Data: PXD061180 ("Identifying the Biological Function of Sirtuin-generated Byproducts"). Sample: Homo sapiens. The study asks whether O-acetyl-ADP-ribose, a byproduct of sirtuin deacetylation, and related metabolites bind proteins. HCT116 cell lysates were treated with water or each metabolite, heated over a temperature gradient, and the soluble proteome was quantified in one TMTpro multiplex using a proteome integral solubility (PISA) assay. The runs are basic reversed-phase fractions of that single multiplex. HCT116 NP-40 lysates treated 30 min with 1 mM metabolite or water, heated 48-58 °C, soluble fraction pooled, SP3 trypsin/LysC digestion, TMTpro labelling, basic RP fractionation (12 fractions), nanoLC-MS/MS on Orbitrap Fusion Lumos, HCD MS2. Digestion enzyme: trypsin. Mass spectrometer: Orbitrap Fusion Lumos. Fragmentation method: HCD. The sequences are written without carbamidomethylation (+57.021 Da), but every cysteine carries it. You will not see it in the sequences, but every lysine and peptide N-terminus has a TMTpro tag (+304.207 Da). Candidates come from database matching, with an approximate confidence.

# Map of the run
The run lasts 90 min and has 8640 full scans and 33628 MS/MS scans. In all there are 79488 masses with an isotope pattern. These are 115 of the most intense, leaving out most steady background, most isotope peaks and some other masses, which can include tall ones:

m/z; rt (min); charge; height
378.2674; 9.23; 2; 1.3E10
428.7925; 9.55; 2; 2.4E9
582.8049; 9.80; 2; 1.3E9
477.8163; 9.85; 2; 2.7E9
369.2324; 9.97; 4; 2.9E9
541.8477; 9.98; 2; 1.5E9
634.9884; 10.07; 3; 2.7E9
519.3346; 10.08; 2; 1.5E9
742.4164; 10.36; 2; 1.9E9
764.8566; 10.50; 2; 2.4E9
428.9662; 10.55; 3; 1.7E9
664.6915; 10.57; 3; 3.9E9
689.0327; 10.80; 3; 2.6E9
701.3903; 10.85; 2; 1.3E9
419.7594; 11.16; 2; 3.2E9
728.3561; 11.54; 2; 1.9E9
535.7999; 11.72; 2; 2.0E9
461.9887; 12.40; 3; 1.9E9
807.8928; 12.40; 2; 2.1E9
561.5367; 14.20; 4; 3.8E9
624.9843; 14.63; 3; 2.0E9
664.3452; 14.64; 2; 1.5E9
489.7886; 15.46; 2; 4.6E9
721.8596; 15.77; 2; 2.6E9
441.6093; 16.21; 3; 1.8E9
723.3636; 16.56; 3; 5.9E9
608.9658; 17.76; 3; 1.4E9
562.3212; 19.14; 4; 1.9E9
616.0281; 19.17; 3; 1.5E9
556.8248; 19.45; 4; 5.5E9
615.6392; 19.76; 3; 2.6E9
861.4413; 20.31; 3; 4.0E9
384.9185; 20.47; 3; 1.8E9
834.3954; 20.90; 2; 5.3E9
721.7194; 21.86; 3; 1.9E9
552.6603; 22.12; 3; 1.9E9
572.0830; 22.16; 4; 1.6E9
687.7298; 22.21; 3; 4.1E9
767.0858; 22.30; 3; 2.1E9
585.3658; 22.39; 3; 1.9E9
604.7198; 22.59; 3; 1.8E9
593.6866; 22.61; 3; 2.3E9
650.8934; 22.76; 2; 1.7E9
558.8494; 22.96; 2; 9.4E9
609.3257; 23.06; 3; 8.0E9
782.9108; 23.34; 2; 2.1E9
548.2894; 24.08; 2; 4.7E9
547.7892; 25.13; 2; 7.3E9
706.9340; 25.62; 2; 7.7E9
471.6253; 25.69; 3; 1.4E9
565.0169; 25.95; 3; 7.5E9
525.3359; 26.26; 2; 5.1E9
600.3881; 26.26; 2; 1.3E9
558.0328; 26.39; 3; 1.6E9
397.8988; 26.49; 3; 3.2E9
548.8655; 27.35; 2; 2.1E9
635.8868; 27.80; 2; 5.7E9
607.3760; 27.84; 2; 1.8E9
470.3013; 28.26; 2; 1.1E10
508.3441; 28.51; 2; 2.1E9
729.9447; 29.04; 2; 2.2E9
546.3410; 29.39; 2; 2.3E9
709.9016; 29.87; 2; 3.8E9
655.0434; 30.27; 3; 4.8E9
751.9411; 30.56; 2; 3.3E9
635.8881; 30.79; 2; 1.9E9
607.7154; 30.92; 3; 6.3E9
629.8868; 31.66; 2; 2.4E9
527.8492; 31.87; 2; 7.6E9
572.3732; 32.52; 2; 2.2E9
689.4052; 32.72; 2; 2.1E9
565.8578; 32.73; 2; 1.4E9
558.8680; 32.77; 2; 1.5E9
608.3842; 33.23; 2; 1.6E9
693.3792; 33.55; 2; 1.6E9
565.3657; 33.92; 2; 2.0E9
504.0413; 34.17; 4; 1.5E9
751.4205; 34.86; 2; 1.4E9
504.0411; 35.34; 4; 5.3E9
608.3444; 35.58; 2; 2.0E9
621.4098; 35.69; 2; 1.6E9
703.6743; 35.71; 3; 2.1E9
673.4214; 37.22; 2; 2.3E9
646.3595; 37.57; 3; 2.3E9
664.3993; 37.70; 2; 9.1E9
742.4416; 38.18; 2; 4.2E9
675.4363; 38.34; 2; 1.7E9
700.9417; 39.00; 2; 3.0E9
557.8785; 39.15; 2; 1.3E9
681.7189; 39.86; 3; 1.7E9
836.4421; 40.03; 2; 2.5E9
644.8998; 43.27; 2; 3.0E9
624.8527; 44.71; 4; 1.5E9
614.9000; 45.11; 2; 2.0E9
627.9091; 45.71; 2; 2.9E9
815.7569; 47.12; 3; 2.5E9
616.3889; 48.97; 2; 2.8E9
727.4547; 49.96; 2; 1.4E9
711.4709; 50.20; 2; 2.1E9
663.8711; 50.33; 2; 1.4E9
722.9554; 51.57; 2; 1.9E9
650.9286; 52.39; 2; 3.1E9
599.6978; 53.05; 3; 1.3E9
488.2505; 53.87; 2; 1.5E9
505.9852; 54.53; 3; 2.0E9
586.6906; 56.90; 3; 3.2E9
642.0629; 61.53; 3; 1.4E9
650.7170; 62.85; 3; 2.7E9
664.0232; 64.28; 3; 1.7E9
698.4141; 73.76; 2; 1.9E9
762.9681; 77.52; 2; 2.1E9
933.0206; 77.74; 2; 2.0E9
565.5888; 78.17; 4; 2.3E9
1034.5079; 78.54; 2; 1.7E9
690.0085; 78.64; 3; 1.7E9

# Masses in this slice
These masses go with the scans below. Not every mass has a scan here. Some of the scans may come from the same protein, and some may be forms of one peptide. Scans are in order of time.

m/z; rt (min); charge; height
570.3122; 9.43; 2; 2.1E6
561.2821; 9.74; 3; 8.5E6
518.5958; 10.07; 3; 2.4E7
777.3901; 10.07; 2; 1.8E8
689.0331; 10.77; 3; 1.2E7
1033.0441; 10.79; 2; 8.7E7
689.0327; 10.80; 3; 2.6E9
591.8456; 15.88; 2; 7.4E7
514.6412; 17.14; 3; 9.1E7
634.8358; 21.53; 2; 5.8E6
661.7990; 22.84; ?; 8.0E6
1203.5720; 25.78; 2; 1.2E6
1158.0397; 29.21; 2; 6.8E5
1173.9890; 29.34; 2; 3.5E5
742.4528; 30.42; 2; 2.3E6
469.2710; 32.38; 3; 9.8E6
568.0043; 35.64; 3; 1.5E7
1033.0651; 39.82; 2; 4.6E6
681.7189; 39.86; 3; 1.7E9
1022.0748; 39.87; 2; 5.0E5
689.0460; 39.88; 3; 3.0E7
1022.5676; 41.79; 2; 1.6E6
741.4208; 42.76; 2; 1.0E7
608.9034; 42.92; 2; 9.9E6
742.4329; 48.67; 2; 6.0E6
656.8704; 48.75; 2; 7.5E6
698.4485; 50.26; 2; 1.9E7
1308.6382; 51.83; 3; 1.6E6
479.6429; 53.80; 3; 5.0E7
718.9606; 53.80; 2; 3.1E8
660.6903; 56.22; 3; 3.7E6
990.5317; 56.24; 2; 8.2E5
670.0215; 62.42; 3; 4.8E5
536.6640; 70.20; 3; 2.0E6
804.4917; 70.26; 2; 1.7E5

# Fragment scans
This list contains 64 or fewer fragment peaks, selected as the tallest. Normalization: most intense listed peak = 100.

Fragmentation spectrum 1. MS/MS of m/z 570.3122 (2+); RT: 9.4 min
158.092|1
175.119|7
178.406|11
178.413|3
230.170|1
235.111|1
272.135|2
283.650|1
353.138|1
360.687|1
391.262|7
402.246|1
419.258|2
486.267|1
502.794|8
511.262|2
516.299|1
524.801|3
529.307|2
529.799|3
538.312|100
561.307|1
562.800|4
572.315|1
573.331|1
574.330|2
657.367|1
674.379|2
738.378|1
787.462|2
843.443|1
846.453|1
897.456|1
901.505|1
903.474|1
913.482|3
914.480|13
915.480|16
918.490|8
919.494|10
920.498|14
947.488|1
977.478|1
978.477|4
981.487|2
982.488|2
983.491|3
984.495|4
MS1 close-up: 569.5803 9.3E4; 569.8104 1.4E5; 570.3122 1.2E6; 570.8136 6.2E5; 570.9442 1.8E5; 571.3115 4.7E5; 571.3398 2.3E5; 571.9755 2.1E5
Fragment ions:
158.092 → y1-17
175.119 → y1
272.135 → y2-17
391.262 → a1
402.246 → y3
419.258 → b1
486.267 → y4-17
538.312 → precursor-64^2
561.307 → precursor-18^2
573.331 → b3-64
574.330 → y5
657.367 → y6-64
674.379 → b4-64
738.378 → b4
787.462 → b5-64
901.505 → b6-64
947.488 → b6-18
Peptide: NM(+15.99)ATLNR
P(correct): 0.60
Other possibilities: another sequence or form (0.40)

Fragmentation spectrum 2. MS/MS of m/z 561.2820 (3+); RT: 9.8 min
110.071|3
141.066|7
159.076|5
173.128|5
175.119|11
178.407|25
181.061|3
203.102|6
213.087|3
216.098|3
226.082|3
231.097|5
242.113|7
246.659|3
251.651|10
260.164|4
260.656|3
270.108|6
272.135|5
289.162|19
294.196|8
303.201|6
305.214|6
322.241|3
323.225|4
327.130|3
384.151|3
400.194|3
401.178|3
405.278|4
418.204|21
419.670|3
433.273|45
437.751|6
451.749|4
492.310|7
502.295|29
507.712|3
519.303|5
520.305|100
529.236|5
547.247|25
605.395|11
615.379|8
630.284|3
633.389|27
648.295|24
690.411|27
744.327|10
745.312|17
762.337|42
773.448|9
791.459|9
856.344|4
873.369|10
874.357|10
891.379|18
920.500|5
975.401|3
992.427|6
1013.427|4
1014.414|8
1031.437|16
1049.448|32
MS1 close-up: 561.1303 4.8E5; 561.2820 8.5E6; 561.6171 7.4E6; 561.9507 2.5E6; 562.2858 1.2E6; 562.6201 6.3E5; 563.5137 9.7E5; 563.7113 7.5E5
Fragment ions:
141.066 → internal GT-18
159.076 → internal GT
175.119 → y1
203.102 → internal TE-28
213.087 → internal TE-18
216.098 → internal NT
231.097 → internal TE
272.135 → y2-17
289.162 → y2
305.214 → tag ion
400.194 → y3-18
401.178 → y3-17
405.278 → a1
418.204 → y3
433.273 → b1
492.310 → a2
502.295 → b2-18
520.305 → b2
529.236 → y4-18
547.247 → y4
605.395 → a3
615.379 → b3-18
630.284 → y5-18
633.389 → b3
648.295 → y5
690.411 → b4
744.327 → y6-18
745.312 → y6-17
762.337 → y6
773.448 → b5-18
791.459 → b5
873.369 → y7-18
874.357 → y7-17
891.379 → y7
920.500 → b6
975.401 → y8-17
992.427 → y8
1031.437 → y9-18
1049.448 → y9
Peptide: QSIGTENTEENR
P(correct): 0.99

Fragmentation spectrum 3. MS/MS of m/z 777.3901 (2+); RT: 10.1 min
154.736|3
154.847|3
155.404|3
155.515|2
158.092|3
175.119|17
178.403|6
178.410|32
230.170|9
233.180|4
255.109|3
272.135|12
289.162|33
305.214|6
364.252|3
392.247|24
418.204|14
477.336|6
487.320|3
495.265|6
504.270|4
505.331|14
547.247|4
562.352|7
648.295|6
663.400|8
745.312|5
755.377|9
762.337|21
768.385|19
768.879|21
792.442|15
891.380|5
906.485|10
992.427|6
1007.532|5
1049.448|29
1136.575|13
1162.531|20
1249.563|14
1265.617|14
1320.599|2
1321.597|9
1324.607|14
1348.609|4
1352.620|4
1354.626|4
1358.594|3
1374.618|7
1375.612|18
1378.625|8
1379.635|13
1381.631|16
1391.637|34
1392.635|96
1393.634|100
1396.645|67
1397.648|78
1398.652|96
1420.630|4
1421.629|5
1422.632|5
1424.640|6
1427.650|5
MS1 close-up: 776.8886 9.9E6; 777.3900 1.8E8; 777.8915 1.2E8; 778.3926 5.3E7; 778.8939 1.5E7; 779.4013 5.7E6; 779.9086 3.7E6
Relative to scan 2, this peptide measures about 128.06 Da lighter. Recurring here: that scan's y2, y3, y4, y5, y6, y7, y8 and y9. Shifted by that mass: that scan's b2 to 392.247 (b1 here), b3 to 505.331 (b2 here), b4 to 562.352 (b3 here), b5 to 663.400 (b4 here), b6 to 792.442 (b5 here).
Fragment ions:
158.092 → y1-17
175.119 → y1
272.135 → y2-17
289.162 → y2
305.214 → tag ion
364.252 → a1
392.247 → b1
418.204 → y3
477.336 → a2
487.320 → b2-18
505.331 → b2
547.247 → y4
562.352 → b3
648.295 → y5
663.400 → b4
745.312 → y6-17
762.337 → y6
768.385 → precursor-18^2
768.879 → precursor-17^2
792.442 → b5
891.380 → y7
906.485 → b6
992.427 → y8
1007.532 → b7
1049.448 → y9
1136.575 → b8
1162.531 → y10
1265.617 → b9
Peptide: SIGTENTEENR
P(correct): 0.99

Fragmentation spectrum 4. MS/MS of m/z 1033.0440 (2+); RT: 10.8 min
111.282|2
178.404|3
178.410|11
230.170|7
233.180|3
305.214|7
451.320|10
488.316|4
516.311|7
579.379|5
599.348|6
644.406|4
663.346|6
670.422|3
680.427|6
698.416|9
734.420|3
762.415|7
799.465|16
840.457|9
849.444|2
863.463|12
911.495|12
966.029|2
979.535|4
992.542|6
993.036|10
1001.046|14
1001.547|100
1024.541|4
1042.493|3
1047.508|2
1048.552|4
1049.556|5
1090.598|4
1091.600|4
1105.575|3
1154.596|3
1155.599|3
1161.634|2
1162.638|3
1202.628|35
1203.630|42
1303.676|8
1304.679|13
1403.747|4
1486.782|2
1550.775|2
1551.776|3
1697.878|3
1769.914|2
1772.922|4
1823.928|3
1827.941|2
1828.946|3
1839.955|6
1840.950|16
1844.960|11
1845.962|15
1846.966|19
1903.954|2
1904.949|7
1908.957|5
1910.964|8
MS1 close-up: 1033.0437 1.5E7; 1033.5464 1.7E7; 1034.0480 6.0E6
Fragment ions:
305.214 → tag ion
451.320 → y1
488.316 → a2
516.311 → b2
579.379 → y2
599.348 → b3-64
663.346 → b3
680.427 → y3
698.416 → b4-64
734.420 → a4
762.415 → b4
799.465 → b5-64
840.457 → y4
863.463 → b5
911.495 → y5
1001.046 → precursor-64^2
1024.541 → precursor-17^2
1048.552 → y6
1049.556 → y6 iso1
1090.598 → b8-64
1091.600 → b8-64 iso1
1105.575 → y7
1154.596 → b8
1155.599 → b8 iso1
1161.634 → b9-64
1162.638 → b9-64 iso1
1202.628 → y8
1203.630 → y8 iso1
1303.676 → y9
1304.679 → y9 iso1
1550.775 → b12-64
1551.776 → b12-64 iso1
Peptide: PNM(+15.99)VTPGHACTQK
P(correct): 0.99

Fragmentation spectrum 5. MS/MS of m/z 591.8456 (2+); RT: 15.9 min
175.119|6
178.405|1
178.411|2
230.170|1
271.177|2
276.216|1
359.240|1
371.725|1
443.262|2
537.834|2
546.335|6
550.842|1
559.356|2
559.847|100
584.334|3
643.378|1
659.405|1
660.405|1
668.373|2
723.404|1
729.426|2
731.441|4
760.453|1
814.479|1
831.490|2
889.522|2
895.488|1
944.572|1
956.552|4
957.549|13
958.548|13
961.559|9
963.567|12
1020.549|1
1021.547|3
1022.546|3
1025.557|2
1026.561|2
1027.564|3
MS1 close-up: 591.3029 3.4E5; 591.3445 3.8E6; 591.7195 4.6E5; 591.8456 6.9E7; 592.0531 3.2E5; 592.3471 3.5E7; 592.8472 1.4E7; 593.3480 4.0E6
Fragment ions:
175.119 → y1
271.177 → y2-17
359.240 → y3
443.262 → y4-17
559.356 → y5
559.847 → precursor-64^2
643.378 → y6-17
659.405 → b4-64
660.405 → y6
723.404 → b4
731.441 → y7
760.453 → b5-64
831.490 → b6-64
895.488 → b6
944.572 → b7-64
Peptide: M(+15.99)ATVTALR
P(correct): 0.90

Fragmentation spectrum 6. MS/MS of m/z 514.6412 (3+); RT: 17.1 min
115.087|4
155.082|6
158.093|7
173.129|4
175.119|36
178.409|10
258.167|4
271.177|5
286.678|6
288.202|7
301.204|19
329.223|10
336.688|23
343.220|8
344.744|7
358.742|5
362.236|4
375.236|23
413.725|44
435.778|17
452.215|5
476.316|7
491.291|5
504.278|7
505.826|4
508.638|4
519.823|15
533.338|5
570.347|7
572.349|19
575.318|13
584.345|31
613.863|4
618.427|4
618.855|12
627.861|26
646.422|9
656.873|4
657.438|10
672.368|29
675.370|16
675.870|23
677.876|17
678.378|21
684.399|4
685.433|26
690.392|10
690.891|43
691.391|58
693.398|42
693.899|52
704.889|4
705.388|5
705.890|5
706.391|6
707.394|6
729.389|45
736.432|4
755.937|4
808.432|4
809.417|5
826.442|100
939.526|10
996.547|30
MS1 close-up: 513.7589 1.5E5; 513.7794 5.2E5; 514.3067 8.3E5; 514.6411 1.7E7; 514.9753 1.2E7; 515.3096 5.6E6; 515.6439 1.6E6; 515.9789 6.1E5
Fragment ions:
158.093 → y1-17
175.119 → y1
336.688 → y6^2
343.220 → b4-17^2
375.236 → y3
435.778 → b6^2
508.638 → precursor-18^3
575.318 → y11-17^2
584.345 → b9^2
672.368 → y6
684.399 → b11^2
685.433 → b4-17
939.526 → y9
Peptide: AARVAPAEPLSR
P(correct): 0.40
Other possibilities: AARVAPAPELSR (0.30); AARVAPAEPSLR (0.10); another sequence or form (0.20)
The peaks leave doubt about the order of one residue pair.

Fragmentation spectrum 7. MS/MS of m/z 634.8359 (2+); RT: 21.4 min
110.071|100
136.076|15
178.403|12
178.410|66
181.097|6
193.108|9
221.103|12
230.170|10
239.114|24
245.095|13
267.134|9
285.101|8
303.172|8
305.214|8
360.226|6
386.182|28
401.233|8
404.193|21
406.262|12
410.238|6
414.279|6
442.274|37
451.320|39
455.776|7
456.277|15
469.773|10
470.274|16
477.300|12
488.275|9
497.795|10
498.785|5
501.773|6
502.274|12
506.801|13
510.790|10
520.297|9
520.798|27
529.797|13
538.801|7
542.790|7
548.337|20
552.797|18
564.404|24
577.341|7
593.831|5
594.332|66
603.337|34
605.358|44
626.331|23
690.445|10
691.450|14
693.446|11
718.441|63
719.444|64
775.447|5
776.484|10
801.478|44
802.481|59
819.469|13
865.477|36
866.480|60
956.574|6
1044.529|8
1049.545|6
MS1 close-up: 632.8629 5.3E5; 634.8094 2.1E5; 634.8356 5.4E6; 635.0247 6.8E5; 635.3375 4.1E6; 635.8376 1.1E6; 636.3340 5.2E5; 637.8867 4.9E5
Fragment ions:
110.071 → imm H
267.134 → y2
305.214 → tag ion
386.182 → y3-18
404.193 → y3
406.262 → b1
477.300 → b2
501.773 → b7^2
548.337 → b3
605.358 → b4
690.445 → a5
718.441 → b5
801.478 → b6-64
865.477 → b6
Peptide: TAAGLM(+15.99)HTF
P(correct): 0.99

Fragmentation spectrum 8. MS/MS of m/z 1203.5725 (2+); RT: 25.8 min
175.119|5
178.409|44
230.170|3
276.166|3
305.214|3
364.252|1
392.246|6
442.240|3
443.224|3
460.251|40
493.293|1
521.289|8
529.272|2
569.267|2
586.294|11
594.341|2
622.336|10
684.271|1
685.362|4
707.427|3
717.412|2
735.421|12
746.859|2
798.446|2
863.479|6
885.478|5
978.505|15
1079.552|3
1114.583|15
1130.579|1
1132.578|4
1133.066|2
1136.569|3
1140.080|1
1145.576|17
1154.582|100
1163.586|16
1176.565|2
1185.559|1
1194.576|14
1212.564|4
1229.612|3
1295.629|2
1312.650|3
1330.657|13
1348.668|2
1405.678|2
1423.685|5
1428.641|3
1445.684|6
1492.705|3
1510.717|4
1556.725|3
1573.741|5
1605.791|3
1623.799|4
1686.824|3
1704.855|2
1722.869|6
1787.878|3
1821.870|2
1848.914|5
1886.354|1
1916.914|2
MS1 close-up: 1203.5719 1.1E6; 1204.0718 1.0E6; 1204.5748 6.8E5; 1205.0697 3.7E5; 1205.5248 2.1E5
Fragment ions:
175.119 → y1
276.166 → y2
305.214 → tag ion
364.252 → a1
392.246 → b1
442.240 → y4-18
443.224 → y4-17
460.251 → y4
493.293 → a2
521.289 → b2
529.272 → y5-98
586.294 → y6-98
594.341 → a3
622.336 → b3
684.271 → y6
685.362 → y7-98
707.427 → a4
717.412 → b4-18
735.421 → b4
798.446 → y8-98
863.479 → b5
885.478 → y9-98
978.505 → b6
1079.552 → b7
1114.583 → y11-98
1154.582 → precursor-98^2
1176.565 → b8-18
1194.576 → b8
1212.564 → y11
1229.612 → y12-98
1295.629 → b9
1330.657 → y13-98
1405.678 → b10-18
1423.685 → b10
1428.641 → y13
1445.684 → y14-98
1492.705 → b11-18
1510.717 → b11
1573.741 → y15-98
1605.791 → b12-18
1623.799 → b12
1686.824 → y16-98
1704.855 → b13-18
1722.869 → b13
1787.878 → y17-98
1848.914 → b15-98
1916.914 → y18-98
Peptide: SETIQDTDTQSLVGS(+79.97)PSTR
P(correct): 0.99

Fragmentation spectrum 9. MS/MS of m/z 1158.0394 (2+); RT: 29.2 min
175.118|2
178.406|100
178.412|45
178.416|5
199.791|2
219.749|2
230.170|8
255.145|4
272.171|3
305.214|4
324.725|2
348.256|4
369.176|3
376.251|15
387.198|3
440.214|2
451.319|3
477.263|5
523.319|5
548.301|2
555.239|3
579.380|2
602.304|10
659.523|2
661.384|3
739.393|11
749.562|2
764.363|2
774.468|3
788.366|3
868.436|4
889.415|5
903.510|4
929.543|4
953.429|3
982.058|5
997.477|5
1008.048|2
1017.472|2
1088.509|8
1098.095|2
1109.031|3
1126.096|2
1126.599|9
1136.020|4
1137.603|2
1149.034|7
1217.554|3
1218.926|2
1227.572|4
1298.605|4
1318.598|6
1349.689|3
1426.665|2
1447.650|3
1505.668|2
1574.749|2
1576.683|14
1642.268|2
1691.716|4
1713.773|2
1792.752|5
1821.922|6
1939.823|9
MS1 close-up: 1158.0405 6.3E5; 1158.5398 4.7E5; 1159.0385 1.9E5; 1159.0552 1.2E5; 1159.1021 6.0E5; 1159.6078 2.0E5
Fragment ions:
175.118 → y1
255.145 → y2-17
272.171 → y2
305.214 → tag ion
348.256 → a1
376.251 → b1
523.319 → b2
602.304 → y5
739.393 → b4
788.366 → y7
868.436 → b5
889.415 → y8
997.477 → b6
1017.472 → y9
1088.509 → y10
1149.034 → precursor-18^2
1217.554 → y11
1227.572 → b8
1298.605 → b9
1318.598 → y12
1426.665 → b10
1447.650 → y13
1576.683 → y14
1691.716 → y15
1713.773 → b13
1792.752 → y16
1939.823 → y17
Peptide: AFTDEETEAQTGEGSWPR
P(correct): 0.99
Probably mixed in: GDALIEM(+15.99)ESEQDVQK [z=2] - y1 451.319, b2 477.263, b3 548.301, y2 579.380, b4 661.384, b5 774.468, b6 903.510, y7 1137.603

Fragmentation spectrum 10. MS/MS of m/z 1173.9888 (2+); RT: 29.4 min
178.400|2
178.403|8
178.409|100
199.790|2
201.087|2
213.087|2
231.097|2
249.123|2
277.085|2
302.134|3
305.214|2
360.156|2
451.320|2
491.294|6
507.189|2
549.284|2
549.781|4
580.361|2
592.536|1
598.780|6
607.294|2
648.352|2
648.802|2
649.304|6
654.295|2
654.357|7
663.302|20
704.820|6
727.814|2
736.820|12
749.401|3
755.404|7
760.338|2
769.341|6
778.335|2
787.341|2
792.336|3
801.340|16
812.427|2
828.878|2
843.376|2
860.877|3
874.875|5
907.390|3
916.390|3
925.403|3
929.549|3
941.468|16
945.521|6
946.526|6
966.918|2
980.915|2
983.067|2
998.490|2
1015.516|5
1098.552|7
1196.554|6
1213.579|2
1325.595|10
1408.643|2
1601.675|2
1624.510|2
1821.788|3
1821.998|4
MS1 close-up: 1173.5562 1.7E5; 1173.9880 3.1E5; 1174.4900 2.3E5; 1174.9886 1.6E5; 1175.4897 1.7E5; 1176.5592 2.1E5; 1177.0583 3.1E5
Fragment ions: -
Peptide: unassigned

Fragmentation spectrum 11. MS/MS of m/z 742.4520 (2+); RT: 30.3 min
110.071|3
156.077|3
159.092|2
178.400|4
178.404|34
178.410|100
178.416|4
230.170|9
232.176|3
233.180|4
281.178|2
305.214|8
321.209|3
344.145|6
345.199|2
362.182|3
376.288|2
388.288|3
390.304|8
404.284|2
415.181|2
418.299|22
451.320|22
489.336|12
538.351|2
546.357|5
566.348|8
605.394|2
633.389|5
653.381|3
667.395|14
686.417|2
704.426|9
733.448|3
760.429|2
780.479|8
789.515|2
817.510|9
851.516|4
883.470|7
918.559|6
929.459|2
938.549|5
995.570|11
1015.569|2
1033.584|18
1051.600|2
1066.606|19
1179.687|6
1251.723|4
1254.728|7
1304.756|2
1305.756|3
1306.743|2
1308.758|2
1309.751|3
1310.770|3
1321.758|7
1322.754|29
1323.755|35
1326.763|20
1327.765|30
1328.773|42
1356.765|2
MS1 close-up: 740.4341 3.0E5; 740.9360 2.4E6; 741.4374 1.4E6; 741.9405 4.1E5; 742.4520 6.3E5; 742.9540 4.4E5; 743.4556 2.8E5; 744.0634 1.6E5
Fragment ions:
305.214 → tag ion
390.304 → a1
418.299 → b1
451.320 → y1
489.336 → b2
546.357 → b3
566.348 → y2
605.394 → a4
633.389 → b4
667.395 → y3
686.417 → b5-18
704.426 → b5
733.448 → precursor-18^2
780.479 → y4
789.515 → a6
817.510 → b6
851.516 → y5
918.559 → b7
938.549 → y6
995.570 → y7
1015.569 → b8-18
1033.584 → b8
1066.606 → y8
Peptide: LAGSALTDK
P(correct): 0.99

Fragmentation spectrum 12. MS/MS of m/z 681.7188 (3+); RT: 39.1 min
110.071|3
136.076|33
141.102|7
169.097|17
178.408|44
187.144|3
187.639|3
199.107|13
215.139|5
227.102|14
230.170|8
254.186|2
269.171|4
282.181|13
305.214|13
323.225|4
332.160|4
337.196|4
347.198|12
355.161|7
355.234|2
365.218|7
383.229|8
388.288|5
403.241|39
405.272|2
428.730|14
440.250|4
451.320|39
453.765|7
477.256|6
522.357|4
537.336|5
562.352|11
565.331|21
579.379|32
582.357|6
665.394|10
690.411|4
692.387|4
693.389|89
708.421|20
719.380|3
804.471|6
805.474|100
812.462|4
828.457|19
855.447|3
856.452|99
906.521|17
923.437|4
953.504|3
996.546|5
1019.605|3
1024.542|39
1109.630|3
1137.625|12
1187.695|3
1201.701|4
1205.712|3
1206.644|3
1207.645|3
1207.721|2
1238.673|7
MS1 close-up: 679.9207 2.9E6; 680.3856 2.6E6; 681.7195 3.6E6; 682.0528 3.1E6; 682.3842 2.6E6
Fragment ions:
136.076 → imm Y
141.102 → internal PA-28
169.097 → internal PA
187.144 → internal LT-28
199.107 → internal TP
215.139 → internal LT
227.102 → internal PE
282.181 → internal PAL
305.214 → tag ion
332.160 → internal YPA
355.161 → internal PEQ
383.229 → internal PALT
403.241 → y4^2
451.320 → y1
453.765 → y5^2
537.336 → a2
562.352 → y2-17
565.331 → b2
579.379 → y2
665.394 → a3
690.411 → y3-18
693.389 → b3
708.421 → y3
805.474 → y4
828.457 → a4
856.452 → b4
906.521 → y5
953.504 → b5
996.546 → a6
1019.605 → y6
1024.542 → b6
1109.630 → a7
1137.625 → b7
1187.695 → y8
1238.673 → b8
Peptide: PYQYPALTPEQK
P(correct): 0.99

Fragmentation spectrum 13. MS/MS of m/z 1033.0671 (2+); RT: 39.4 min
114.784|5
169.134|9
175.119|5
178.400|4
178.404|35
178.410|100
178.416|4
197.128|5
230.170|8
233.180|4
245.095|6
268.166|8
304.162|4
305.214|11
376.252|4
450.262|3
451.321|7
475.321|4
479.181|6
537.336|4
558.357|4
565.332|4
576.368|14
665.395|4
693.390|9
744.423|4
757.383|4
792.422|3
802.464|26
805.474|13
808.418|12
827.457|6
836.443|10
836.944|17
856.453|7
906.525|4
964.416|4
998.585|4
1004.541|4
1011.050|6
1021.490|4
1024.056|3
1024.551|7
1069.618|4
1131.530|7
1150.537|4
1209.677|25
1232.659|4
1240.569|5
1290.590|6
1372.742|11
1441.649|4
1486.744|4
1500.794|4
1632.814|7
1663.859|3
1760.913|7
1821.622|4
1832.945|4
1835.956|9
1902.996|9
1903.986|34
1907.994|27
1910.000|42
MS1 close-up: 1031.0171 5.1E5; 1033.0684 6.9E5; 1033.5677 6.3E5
Compared with scan 12, this peptide measures about 21.99 Da heavier. Shared peaks include scan 12's b2, b3, b4, b6 and y1. Moved by the same mass: scan 12's y4 to 827.457, y8 to 1209.677.
Fragment ions:
305.214 → tag ion
451.321 → y1
537.336 → a2
565.332 → b2
665.395 → a3
693.390 → b3
827.457 → y4
856.453 → b4
1024.056 → precursor-18^2
1024.551 → b6
1209.677 → y8
1372.742 → y9
1486.744 → b10
1500.794 → y10
1663.859 → y11
Peptide: PYQYPALTPEQK with a sodium ion in place of a proton (+21.982 Da) (unlocalised)
P(correct): 0.90

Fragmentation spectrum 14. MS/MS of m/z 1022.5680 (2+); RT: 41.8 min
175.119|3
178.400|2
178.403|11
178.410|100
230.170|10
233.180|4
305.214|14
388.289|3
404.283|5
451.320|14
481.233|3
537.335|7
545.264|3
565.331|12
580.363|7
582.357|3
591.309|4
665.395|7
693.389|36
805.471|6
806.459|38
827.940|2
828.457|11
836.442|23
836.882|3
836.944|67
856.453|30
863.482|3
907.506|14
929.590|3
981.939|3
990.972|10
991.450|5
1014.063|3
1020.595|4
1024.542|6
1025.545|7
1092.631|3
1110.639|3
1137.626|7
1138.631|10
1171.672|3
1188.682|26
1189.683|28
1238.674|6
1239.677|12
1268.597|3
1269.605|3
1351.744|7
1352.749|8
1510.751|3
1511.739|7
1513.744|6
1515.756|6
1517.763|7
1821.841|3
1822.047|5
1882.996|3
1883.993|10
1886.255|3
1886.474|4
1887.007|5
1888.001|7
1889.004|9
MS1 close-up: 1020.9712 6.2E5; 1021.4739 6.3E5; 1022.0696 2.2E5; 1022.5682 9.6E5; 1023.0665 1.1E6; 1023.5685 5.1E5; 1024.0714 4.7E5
Compared with scan 12, the neutral mass is about 0.99 Da heavier. Shared peaks include that scan's b2, b3, b4, b6, b7, b8 and y1. Moved by the same mass: that scan's y2 to 580.363, y4 to 806.459, y5 to 907.506, y6 to 1020.595, y8 to 1188.682.
Fragment ions:
305.214 → tag ion
451.320 → y1
537.335 → a2
565.331 → b2
580.363 → y2
665.395 → a3
693.389 → b3
806.459 → y4
828.457 → a4
856.453 → b4
907.506 → y5
1020.595 → y6
1024.542 → b6
1137.626 → b7
1138.631 → b7 iso1
1188.682 → y8
1189.683 → y8 iso1
1238.674 → b8
1351.744 → y9
1352.749 → y9 iso1
Peptide: PYQYPALTPEQ(+0.98)K
P(correct): 0.99

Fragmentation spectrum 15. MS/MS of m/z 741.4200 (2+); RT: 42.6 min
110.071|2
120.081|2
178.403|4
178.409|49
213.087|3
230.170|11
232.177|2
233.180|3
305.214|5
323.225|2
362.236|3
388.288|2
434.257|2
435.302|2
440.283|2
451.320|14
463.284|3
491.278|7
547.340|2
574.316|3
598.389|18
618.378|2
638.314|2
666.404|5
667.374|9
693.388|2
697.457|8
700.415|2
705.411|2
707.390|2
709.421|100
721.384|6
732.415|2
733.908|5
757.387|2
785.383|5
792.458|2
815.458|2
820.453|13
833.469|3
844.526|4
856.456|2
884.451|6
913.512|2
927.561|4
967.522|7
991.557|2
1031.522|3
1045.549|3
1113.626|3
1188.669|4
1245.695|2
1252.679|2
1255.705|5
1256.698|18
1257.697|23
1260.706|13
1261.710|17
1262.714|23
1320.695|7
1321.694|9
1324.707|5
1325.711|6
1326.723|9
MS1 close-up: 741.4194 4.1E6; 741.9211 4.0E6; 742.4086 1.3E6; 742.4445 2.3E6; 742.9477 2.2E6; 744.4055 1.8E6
Fragment ions:
120.081 → imm F
305.214 → tag ion
362.236 → b1
451.320 → y1
463.284 → a2
491.278 → b2
574.316 → b3-64
598.389 → y2
638.314 → b3
697.457 → y3
709.421 → precursor-64^2
721.384 → b4-64
732.415 → precursor-18^2
757.387 → a4
785.383 → b4
820.453 → b5-64
844.526 → y4
856.456 → a5
884.451 → b5
927.561 → y5-64
967.522 → b6-64
991.557 → y5
1031.522 → b6
Peptide: GEM(+15.99)FVFK
P(correct): 0.99

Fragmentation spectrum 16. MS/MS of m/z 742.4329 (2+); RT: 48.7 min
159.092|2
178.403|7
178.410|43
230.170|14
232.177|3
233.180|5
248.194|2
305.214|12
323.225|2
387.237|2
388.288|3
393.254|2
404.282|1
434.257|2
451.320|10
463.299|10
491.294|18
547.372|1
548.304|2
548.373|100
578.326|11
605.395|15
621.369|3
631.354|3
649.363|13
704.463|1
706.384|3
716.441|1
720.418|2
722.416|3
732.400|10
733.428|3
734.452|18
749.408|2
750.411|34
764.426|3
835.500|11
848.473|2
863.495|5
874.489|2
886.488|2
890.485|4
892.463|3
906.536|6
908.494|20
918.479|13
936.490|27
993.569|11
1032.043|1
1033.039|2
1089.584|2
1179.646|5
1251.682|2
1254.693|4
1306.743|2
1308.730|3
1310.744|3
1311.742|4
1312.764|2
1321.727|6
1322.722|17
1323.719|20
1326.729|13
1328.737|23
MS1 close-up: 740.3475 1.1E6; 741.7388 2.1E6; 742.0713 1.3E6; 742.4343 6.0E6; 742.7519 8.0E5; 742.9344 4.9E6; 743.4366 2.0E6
Fragment ions:
159.092 → imm W
305.214 → tag ion
451.320 → y1
463.299 → a1
491.294 → b1
548.373 → y2
578.326 → b2
621.369 → a3
631.354 → b3-18
649.363 → b3
716.441 → y3-18
722.416 → a4
732.400 → b4-18
733.428 → precursor-18^2
734.452 → y3
750.411 → b4
835.500 → y4
906.536 → y5
908.494 → a5
918.479 → b5-18
936.490 → b5
993.569 → y6
Peptide: WSATWPK
P(correct): 0.99

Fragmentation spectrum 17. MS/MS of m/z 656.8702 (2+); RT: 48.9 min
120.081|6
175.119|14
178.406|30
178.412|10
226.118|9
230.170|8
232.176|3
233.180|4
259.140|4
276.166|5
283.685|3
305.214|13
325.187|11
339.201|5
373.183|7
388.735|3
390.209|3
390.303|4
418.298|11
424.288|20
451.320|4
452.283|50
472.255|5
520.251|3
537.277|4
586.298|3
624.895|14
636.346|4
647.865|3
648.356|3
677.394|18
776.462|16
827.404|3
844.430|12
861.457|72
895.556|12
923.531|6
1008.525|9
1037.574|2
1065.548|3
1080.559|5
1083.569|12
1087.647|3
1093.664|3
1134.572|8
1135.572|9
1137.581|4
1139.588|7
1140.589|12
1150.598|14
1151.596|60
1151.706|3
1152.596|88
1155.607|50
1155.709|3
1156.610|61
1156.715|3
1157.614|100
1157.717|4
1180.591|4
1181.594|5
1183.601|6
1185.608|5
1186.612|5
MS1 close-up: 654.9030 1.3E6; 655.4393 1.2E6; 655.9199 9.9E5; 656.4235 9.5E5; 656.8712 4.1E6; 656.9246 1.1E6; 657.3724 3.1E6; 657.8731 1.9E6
Fragment ions:
120.081 → imm F
175.119 → y1
259.140 → y2-17
276.166 → y2
305.214 → tag ion
325.187 → internal PQV
373.183 → y3-17
390.209 → y3
424.288 → a1
452.283 → b1
472.255 → internal PQVF
520.251 → y4-17
537.277 → y4
586.298 → internal PQVFN
636.346 → y5
647.865 → precursor-18^2
648.356 → precursor-17^2
677.394 → b3
776.462 → b4
844.430 → y7-17
861.457 → y7
923.531 → b5
1037.574 → b6
Peptide: FPQVFNTR
P(correct): 0.99

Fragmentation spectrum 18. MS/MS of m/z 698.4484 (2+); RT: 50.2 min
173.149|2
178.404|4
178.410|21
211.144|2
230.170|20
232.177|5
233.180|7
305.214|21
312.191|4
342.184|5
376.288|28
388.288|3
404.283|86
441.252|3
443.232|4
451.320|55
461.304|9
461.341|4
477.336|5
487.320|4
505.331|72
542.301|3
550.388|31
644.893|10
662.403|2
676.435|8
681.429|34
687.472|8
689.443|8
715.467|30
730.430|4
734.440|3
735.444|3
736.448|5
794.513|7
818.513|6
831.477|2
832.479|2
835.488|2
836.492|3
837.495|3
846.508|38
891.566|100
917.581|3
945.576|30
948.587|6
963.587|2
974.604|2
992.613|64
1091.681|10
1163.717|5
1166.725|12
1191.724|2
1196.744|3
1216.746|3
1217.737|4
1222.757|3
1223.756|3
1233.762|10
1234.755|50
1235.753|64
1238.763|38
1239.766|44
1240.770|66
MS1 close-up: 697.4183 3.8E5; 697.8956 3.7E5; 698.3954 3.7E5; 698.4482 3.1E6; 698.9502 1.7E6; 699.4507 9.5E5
Fragment ions:
211.144 → internal PL
305.214 → tag ion
312.191 → internal TPL
342.184 → internal PLM
376.288 → a1
404.283 → b1
441.252 → internal PLMV
443.232 → internal TPLM
451.320 → y1
477.336 → a2
487.320 → b2-18
505.331 → b2
550.388 → y2
681.429 → y3
687.472 → a4
689.443 → precursor-18^2
715.467 → b4
794.513 → y4
818.513 → a5
846.508 → b5
891.566 → y5
917.581 → a6
945.576 → b6
974.604 → y6-18
992.613 → y6
Peptide: VTPLMVK
P(correct): 0.99

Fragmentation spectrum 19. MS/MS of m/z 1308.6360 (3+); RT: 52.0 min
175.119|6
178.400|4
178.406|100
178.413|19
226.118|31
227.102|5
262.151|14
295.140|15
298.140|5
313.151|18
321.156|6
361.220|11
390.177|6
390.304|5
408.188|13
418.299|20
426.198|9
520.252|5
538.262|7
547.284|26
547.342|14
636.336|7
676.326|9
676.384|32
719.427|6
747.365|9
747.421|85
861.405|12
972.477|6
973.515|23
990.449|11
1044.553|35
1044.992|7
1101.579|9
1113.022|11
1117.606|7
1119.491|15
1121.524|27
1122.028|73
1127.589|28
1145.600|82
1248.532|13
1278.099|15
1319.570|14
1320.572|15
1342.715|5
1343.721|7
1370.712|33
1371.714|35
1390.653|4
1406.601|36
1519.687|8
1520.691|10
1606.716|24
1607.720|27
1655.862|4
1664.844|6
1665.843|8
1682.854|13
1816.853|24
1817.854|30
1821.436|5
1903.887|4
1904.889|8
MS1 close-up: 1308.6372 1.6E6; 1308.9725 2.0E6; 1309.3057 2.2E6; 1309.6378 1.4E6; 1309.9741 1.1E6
Fragment ions:
175.119 → y1
226.118 → internal PQ
227.102 → internal PE
262.151 → y2
295.140 → internal QPS-18
298.140 → internal EAP
313.151 → internal QPS
361.220 → y3
390.304 → a1
418.299 → b1
426.198 → internal PGPSS
538.262 → internal PQPSQ
547.284 → y5
547.342 → b2
676.326 → y6
676.384 → b3
719.427 → a4
747.365 → y7
747.421 → b4
861.405 → y8
973.515 → b6
990.449 → y9
1044.553 → b7
1113.022 → y22-17^2
1117.606 → a8
1119.491 → y10
1121.524 → y22^2
1127.589 → b8-18
1145.600 → b8
1248.532 → y11
1319.570 → y12
1320.572 → y12 iso1
1342.715 → a10
1343.721 → a10 iso1
1370.712 → b10
1371.714 → b10 iso1
1406.601 → y13
1519.687 → y14
1520.691 → y14 iso1
1606.716 → y15
1607.720 → y15 iso1
1664.844 → b13-18
1665.843 → b13-17
1682.854 → b13
1816.853 → y17
1817.854 → y17 iso1
1903.887 → y18
1904.889 → y18 iso1
Peptide: IEEAPEATPQPSQPGPSSPISLSAEEENAEGEVSR
P(correct): 0.99

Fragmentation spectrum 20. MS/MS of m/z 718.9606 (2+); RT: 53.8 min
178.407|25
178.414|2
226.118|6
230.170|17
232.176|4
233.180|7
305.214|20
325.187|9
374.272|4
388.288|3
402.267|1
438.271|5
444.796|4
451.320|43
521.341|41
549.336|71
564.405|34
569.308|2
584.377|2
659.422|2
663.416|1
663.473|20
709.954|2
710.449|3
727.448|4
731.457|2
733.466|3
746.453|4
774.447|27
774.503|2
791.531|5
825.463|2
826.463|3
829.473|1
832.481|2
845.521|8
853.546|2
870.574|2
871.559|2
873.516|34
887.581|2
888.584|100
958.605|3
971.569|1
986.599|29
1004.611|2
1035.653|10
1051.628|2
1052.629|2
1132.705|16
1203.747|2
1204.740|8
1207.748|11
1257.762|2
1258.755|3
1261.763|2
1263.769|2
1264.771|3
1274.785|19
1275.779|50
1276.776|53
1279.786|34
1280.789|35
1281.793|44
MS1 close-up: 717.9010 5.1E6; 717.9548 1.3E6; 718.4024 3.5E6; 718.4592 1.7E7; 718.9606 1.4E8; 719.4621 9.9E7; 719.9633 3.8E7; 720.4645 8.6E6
Fragment ions:
226.118 → internal PQ
305.214 → tag ion
325.187 → internal PQV
374.272 → a1
402.267 → b1
438.271 → internal PQVI
444.796 → y5^2
451.320 → y1
521.341 → a2
549.336 → b2
564.405 → y2
663.473 → y3
709.954 → precursor-18^2
710.449 → precursor-17^2
746.453 → a4
774.447 → b4
774.503 → y4-17
791.531 → y4
845.521 → a5
871.559 → y5-17
873.516 → b5
888.584 → y5
958.605 → a6
986.599 → b6
1035.653 → y6
Peptide: PFPQVIK
P(correct): 0.99

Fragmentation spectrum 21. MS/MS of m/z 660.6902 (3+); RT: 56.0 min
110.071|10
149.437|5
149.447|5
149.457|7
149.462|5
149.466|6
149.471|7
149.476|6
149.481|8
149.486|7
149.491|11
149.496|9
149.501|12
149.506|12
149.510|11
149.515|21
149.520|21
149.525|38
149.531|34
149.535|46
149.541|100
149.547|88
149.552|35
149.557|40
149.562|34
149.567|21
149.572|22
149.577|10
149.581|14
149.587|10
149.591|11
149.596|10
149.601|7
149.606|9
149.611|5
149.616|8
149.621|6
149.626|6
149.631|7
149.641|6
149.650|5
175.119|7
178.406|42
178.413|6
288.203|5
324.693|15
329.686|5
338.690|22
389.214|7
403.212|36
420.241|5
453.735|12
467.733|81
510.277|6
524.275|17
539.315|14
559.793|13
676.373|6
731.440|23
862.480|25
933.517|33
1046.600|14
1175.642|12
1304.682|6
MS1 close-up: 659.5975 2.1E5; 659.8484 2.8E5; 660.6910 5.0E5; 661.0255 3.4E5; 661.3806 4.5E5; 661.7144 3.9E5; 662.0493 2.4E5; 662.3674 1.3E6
Fragment ions:
110.071 → imm H
175.119 → y1
288.203 → y2
329.686 → b3-18^2
338.690 → b3^2
403.212 → b4^2
467.733 → b5^2
524.275 → b6^2
539.315 → b2
559.793 → b7^2
676.373 → b3
731.440 → y7
862.480 → y8
933.517 → y9
1046.600 → y10
1175.642 → y11
1304.682 → y12
Peptide: FSHEEIAMATVTALR
P(correct): 0.99

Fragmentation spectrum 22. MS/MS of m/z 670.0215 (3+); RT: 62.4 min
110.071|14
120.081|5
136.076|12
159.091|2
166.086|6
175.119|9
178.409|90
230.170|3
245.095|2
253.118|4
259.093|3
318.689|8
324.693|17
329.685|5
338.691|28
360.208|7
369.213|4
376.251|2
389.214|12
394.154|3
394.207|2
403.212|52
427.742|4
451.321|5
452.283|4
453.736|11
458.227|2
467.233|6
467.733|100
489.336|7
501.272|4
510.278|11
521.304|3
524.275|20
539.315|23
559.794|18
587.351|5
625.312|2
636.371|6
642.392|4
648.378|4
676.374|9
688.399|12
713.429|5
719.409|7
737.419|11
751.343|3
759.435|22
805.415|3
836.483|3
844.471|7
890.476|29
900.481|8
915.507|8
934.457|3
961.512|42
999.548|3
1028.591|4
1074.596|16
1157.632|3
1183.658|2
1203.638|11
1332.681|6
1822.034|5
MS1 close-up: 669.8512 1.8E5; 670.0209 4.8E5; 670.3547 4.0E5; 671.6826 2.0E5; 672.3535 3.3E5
Relative to scan 21, this peptide measures about 27.99 Da heavier. Recurring here: scan 21's b2, b3, b3^2, b4^2, b5^2, b6^2, b7^2 and y1. Moved by the same mass: that scan's y7 to 759.435, y8 to 890.476, y9 to 961.512, y10 to 1074.596, y11 to 1203.638.
Fragment ions:
110.071 → imm H
120.081 → imm F
175.119 → y1
259.093 → internal EE
329.685 → b3-18^2
338.691 → b3^2
394.207 → b4-18^2
403.212 → b4^2
452.283 → b1
467.733 → b5^2
521.304 → b2-18
524.275 → b6^2
539.315 → b2
559.794 → b7^2
587.351 → y5
625.312 → b8^2
648.378 → a3
676.374 → b3
688.399 → y6
759.435 → y7
805.415 → b4
890.476 → y8
934.457 → b5
961.512 → y9
1074.596 → y10
1203.638 → y11
1332.681 → y12
Peptide: FSHEEIAMATVT(+27.99)ALR
P(correct): 0.80
Other possibilities: another sequence or form (0.20)

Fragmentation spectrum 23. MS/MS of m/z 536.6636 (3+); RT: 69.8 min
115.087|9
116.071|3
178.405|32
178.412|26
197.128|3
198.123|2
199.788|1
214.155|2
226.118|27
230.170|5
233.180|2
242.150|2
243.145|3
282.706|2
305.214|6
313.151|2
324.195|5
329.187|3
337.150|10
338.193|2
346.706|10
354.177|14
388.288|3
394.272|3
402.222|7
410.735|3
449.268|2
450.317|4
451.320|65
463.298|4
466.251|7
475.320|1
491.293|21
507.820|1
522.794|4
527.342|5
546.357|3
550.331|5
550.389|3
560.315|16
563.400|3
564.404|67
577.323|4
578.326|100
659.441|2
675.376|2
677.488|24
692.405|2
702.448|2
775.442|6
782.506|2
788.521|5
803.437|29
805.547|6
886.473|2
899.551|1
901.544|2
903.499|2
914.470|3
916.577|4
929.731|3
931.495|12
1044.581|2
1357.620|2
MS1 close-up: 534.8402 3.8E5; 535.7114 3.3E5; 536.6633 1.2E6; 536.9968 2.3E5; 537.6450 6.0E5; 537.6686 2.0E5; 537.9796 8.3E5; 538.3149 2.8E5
Fragment ions:
198.123 → internal PQ-28
214.155 → internal QL-28
226.118 → internal PQ
242.150 → internal QL
282.706 → y2^2
305.214 → tag ion
313.151 → internal SPQ
354.177 → internal PQQ
451.320 → y1
463.298 → a1
491.293 → b1
550.331 → a2
560.315 → b2-18
564.404 → y2
578.326 → b2
675.376 → b3
677.488 → y3
775.442 → a4
788.521 → y4-17
803.437 → b4
805.547 → y4
903.499 → a5
914.470 → b5-17
916.577 → y5-17
931.495 → b5
1044.581 → b6
Peptide: WSPQQLLK
P(correct): 0.99

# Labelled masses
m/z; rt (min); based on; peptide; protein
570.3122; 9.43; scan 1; NM(+15.99)ATLNR (uncertain); SEPHS2, if the peptide is right
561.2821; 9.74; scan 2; QSIGTENTEENR; ALDOA
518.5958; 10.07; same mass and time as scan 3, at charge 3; SIGTENTEENR; ALDOA
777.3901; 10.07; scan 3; SIGTENTEENR; ALDOA
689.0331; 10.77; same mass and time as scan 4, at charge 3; PNM(+15.99)VTPGHACTQK; ALDOA
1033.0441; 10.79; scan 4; PNM(+15.99)VTPGHACTQK; ALDOA
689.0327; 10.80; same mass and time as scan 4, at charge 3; PNM(+15.99)VTPGHACTQK; ALDOA
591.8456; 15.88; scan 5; M(+15.99)ATVTALR; ALDOA (or a close relative)
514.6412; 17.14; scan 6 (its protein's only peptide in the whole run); AARVAPAEPLSR (only a guess); MTCL1, if the peptide is right (rests on one peptide)
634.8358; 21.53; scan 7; TAAGLM(+15.99)HTF; SEPHS2 (or a close relative)
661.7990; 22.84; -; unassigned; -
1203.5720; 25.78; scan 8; SETIQDTDTQSLVGS(+79.97)PSTR; ARHGEF12
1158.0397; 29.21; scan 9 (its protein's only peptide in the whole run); AFTDEETEAQTGEGSWPR; DMWD (rests on one peptide)
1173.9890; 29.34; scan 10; unassigned; -
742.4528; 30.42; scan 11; LAGSALTDK; ARHGEF12
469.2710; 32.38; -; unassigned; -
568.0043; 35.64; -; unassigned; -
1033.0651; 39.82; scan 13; PYQYPALTPEQK with a sodium ion in place of a proton (+21.982 Da); the site is not settled; ALDOA
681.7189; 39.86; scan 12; PYQYPALTPEQK; ALDOA
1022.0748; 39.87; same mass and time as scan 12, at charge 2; PYQYPALTPEQK; ALDOA
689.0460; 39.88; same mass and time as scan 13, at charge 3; PYQYPALTPEQK plus a sodium ion in place of a proton (+21.982 Da), site not determined; ALDOA
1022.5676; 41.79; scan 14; PYQYPALTPEQ(+0.98)K; ALDOA
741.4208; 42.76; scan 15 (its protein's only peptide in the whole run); GEM(+15.99)FVFK; MMP14 (or a close relative) (rests on one peptide)
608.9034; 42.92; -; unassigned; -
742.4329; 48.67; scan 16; WSATWPK; DDX17 (or a close relative)
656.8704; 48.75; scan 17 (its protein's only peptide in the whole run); FPQVFNTR; MTERF3 (rests on one peptide)
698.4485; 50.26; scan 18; VTPLMVK; SEPHS2
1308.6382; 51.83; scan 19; IEEAPEATPQPSQPGPSSPISLSAEEENAEGEVSR; SMARCAD1
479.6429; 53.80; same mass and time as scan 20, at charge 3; PFPQVIK; ALDOA
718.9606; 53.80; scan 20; PFPQVIK; ALDOA
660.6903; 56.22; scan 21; FSHEEIAMATVTALR; ALDOA
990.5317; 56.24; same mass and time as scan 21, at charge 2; FSHEEIAMATVTALR; ALDOA
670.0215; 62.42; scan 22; FSHEEIAMATVT(+27.99)ALR (uncertain); ALDOA, if the peptide is right
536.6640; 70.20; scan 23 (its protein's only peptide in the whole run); WSPQQLLK; EIF2AK4 (rests on one peptide)
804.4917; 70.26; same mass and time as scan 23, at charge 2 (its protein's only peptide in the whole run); WSPQQLLK; EIF2AK4 (rests on one peptide)

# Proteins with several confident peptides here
- Scans 2, 3, 4, 5, 12, 13, 14, 20 and 21: 7 peptides of Fructose-bisphosphate aldolase A (ALDOA, P04075). These scans cover residues 2-13, 45-56, 93-99 and 231-258 of its 364 residues. 1 of the peptides could also come from a close relative. Scan 22 may belong here too.
- Scans 7 and 18: 2 peptides of Selenide, water dikinase 2 (SEPHS2, Q99611). These scans cover residues 191-197 and 301-309 of its 448 residues. 1 of the peptides could also come from a close relative. Scan 1 may belong here too.
- Scans 8 and 11: 2 peptides of Rho guanine nucleotide exchange factor 12 (ARHGEF12, Q9NZN5). These scans cover residues 327-345 and 1531-1539 of its 1544 residues.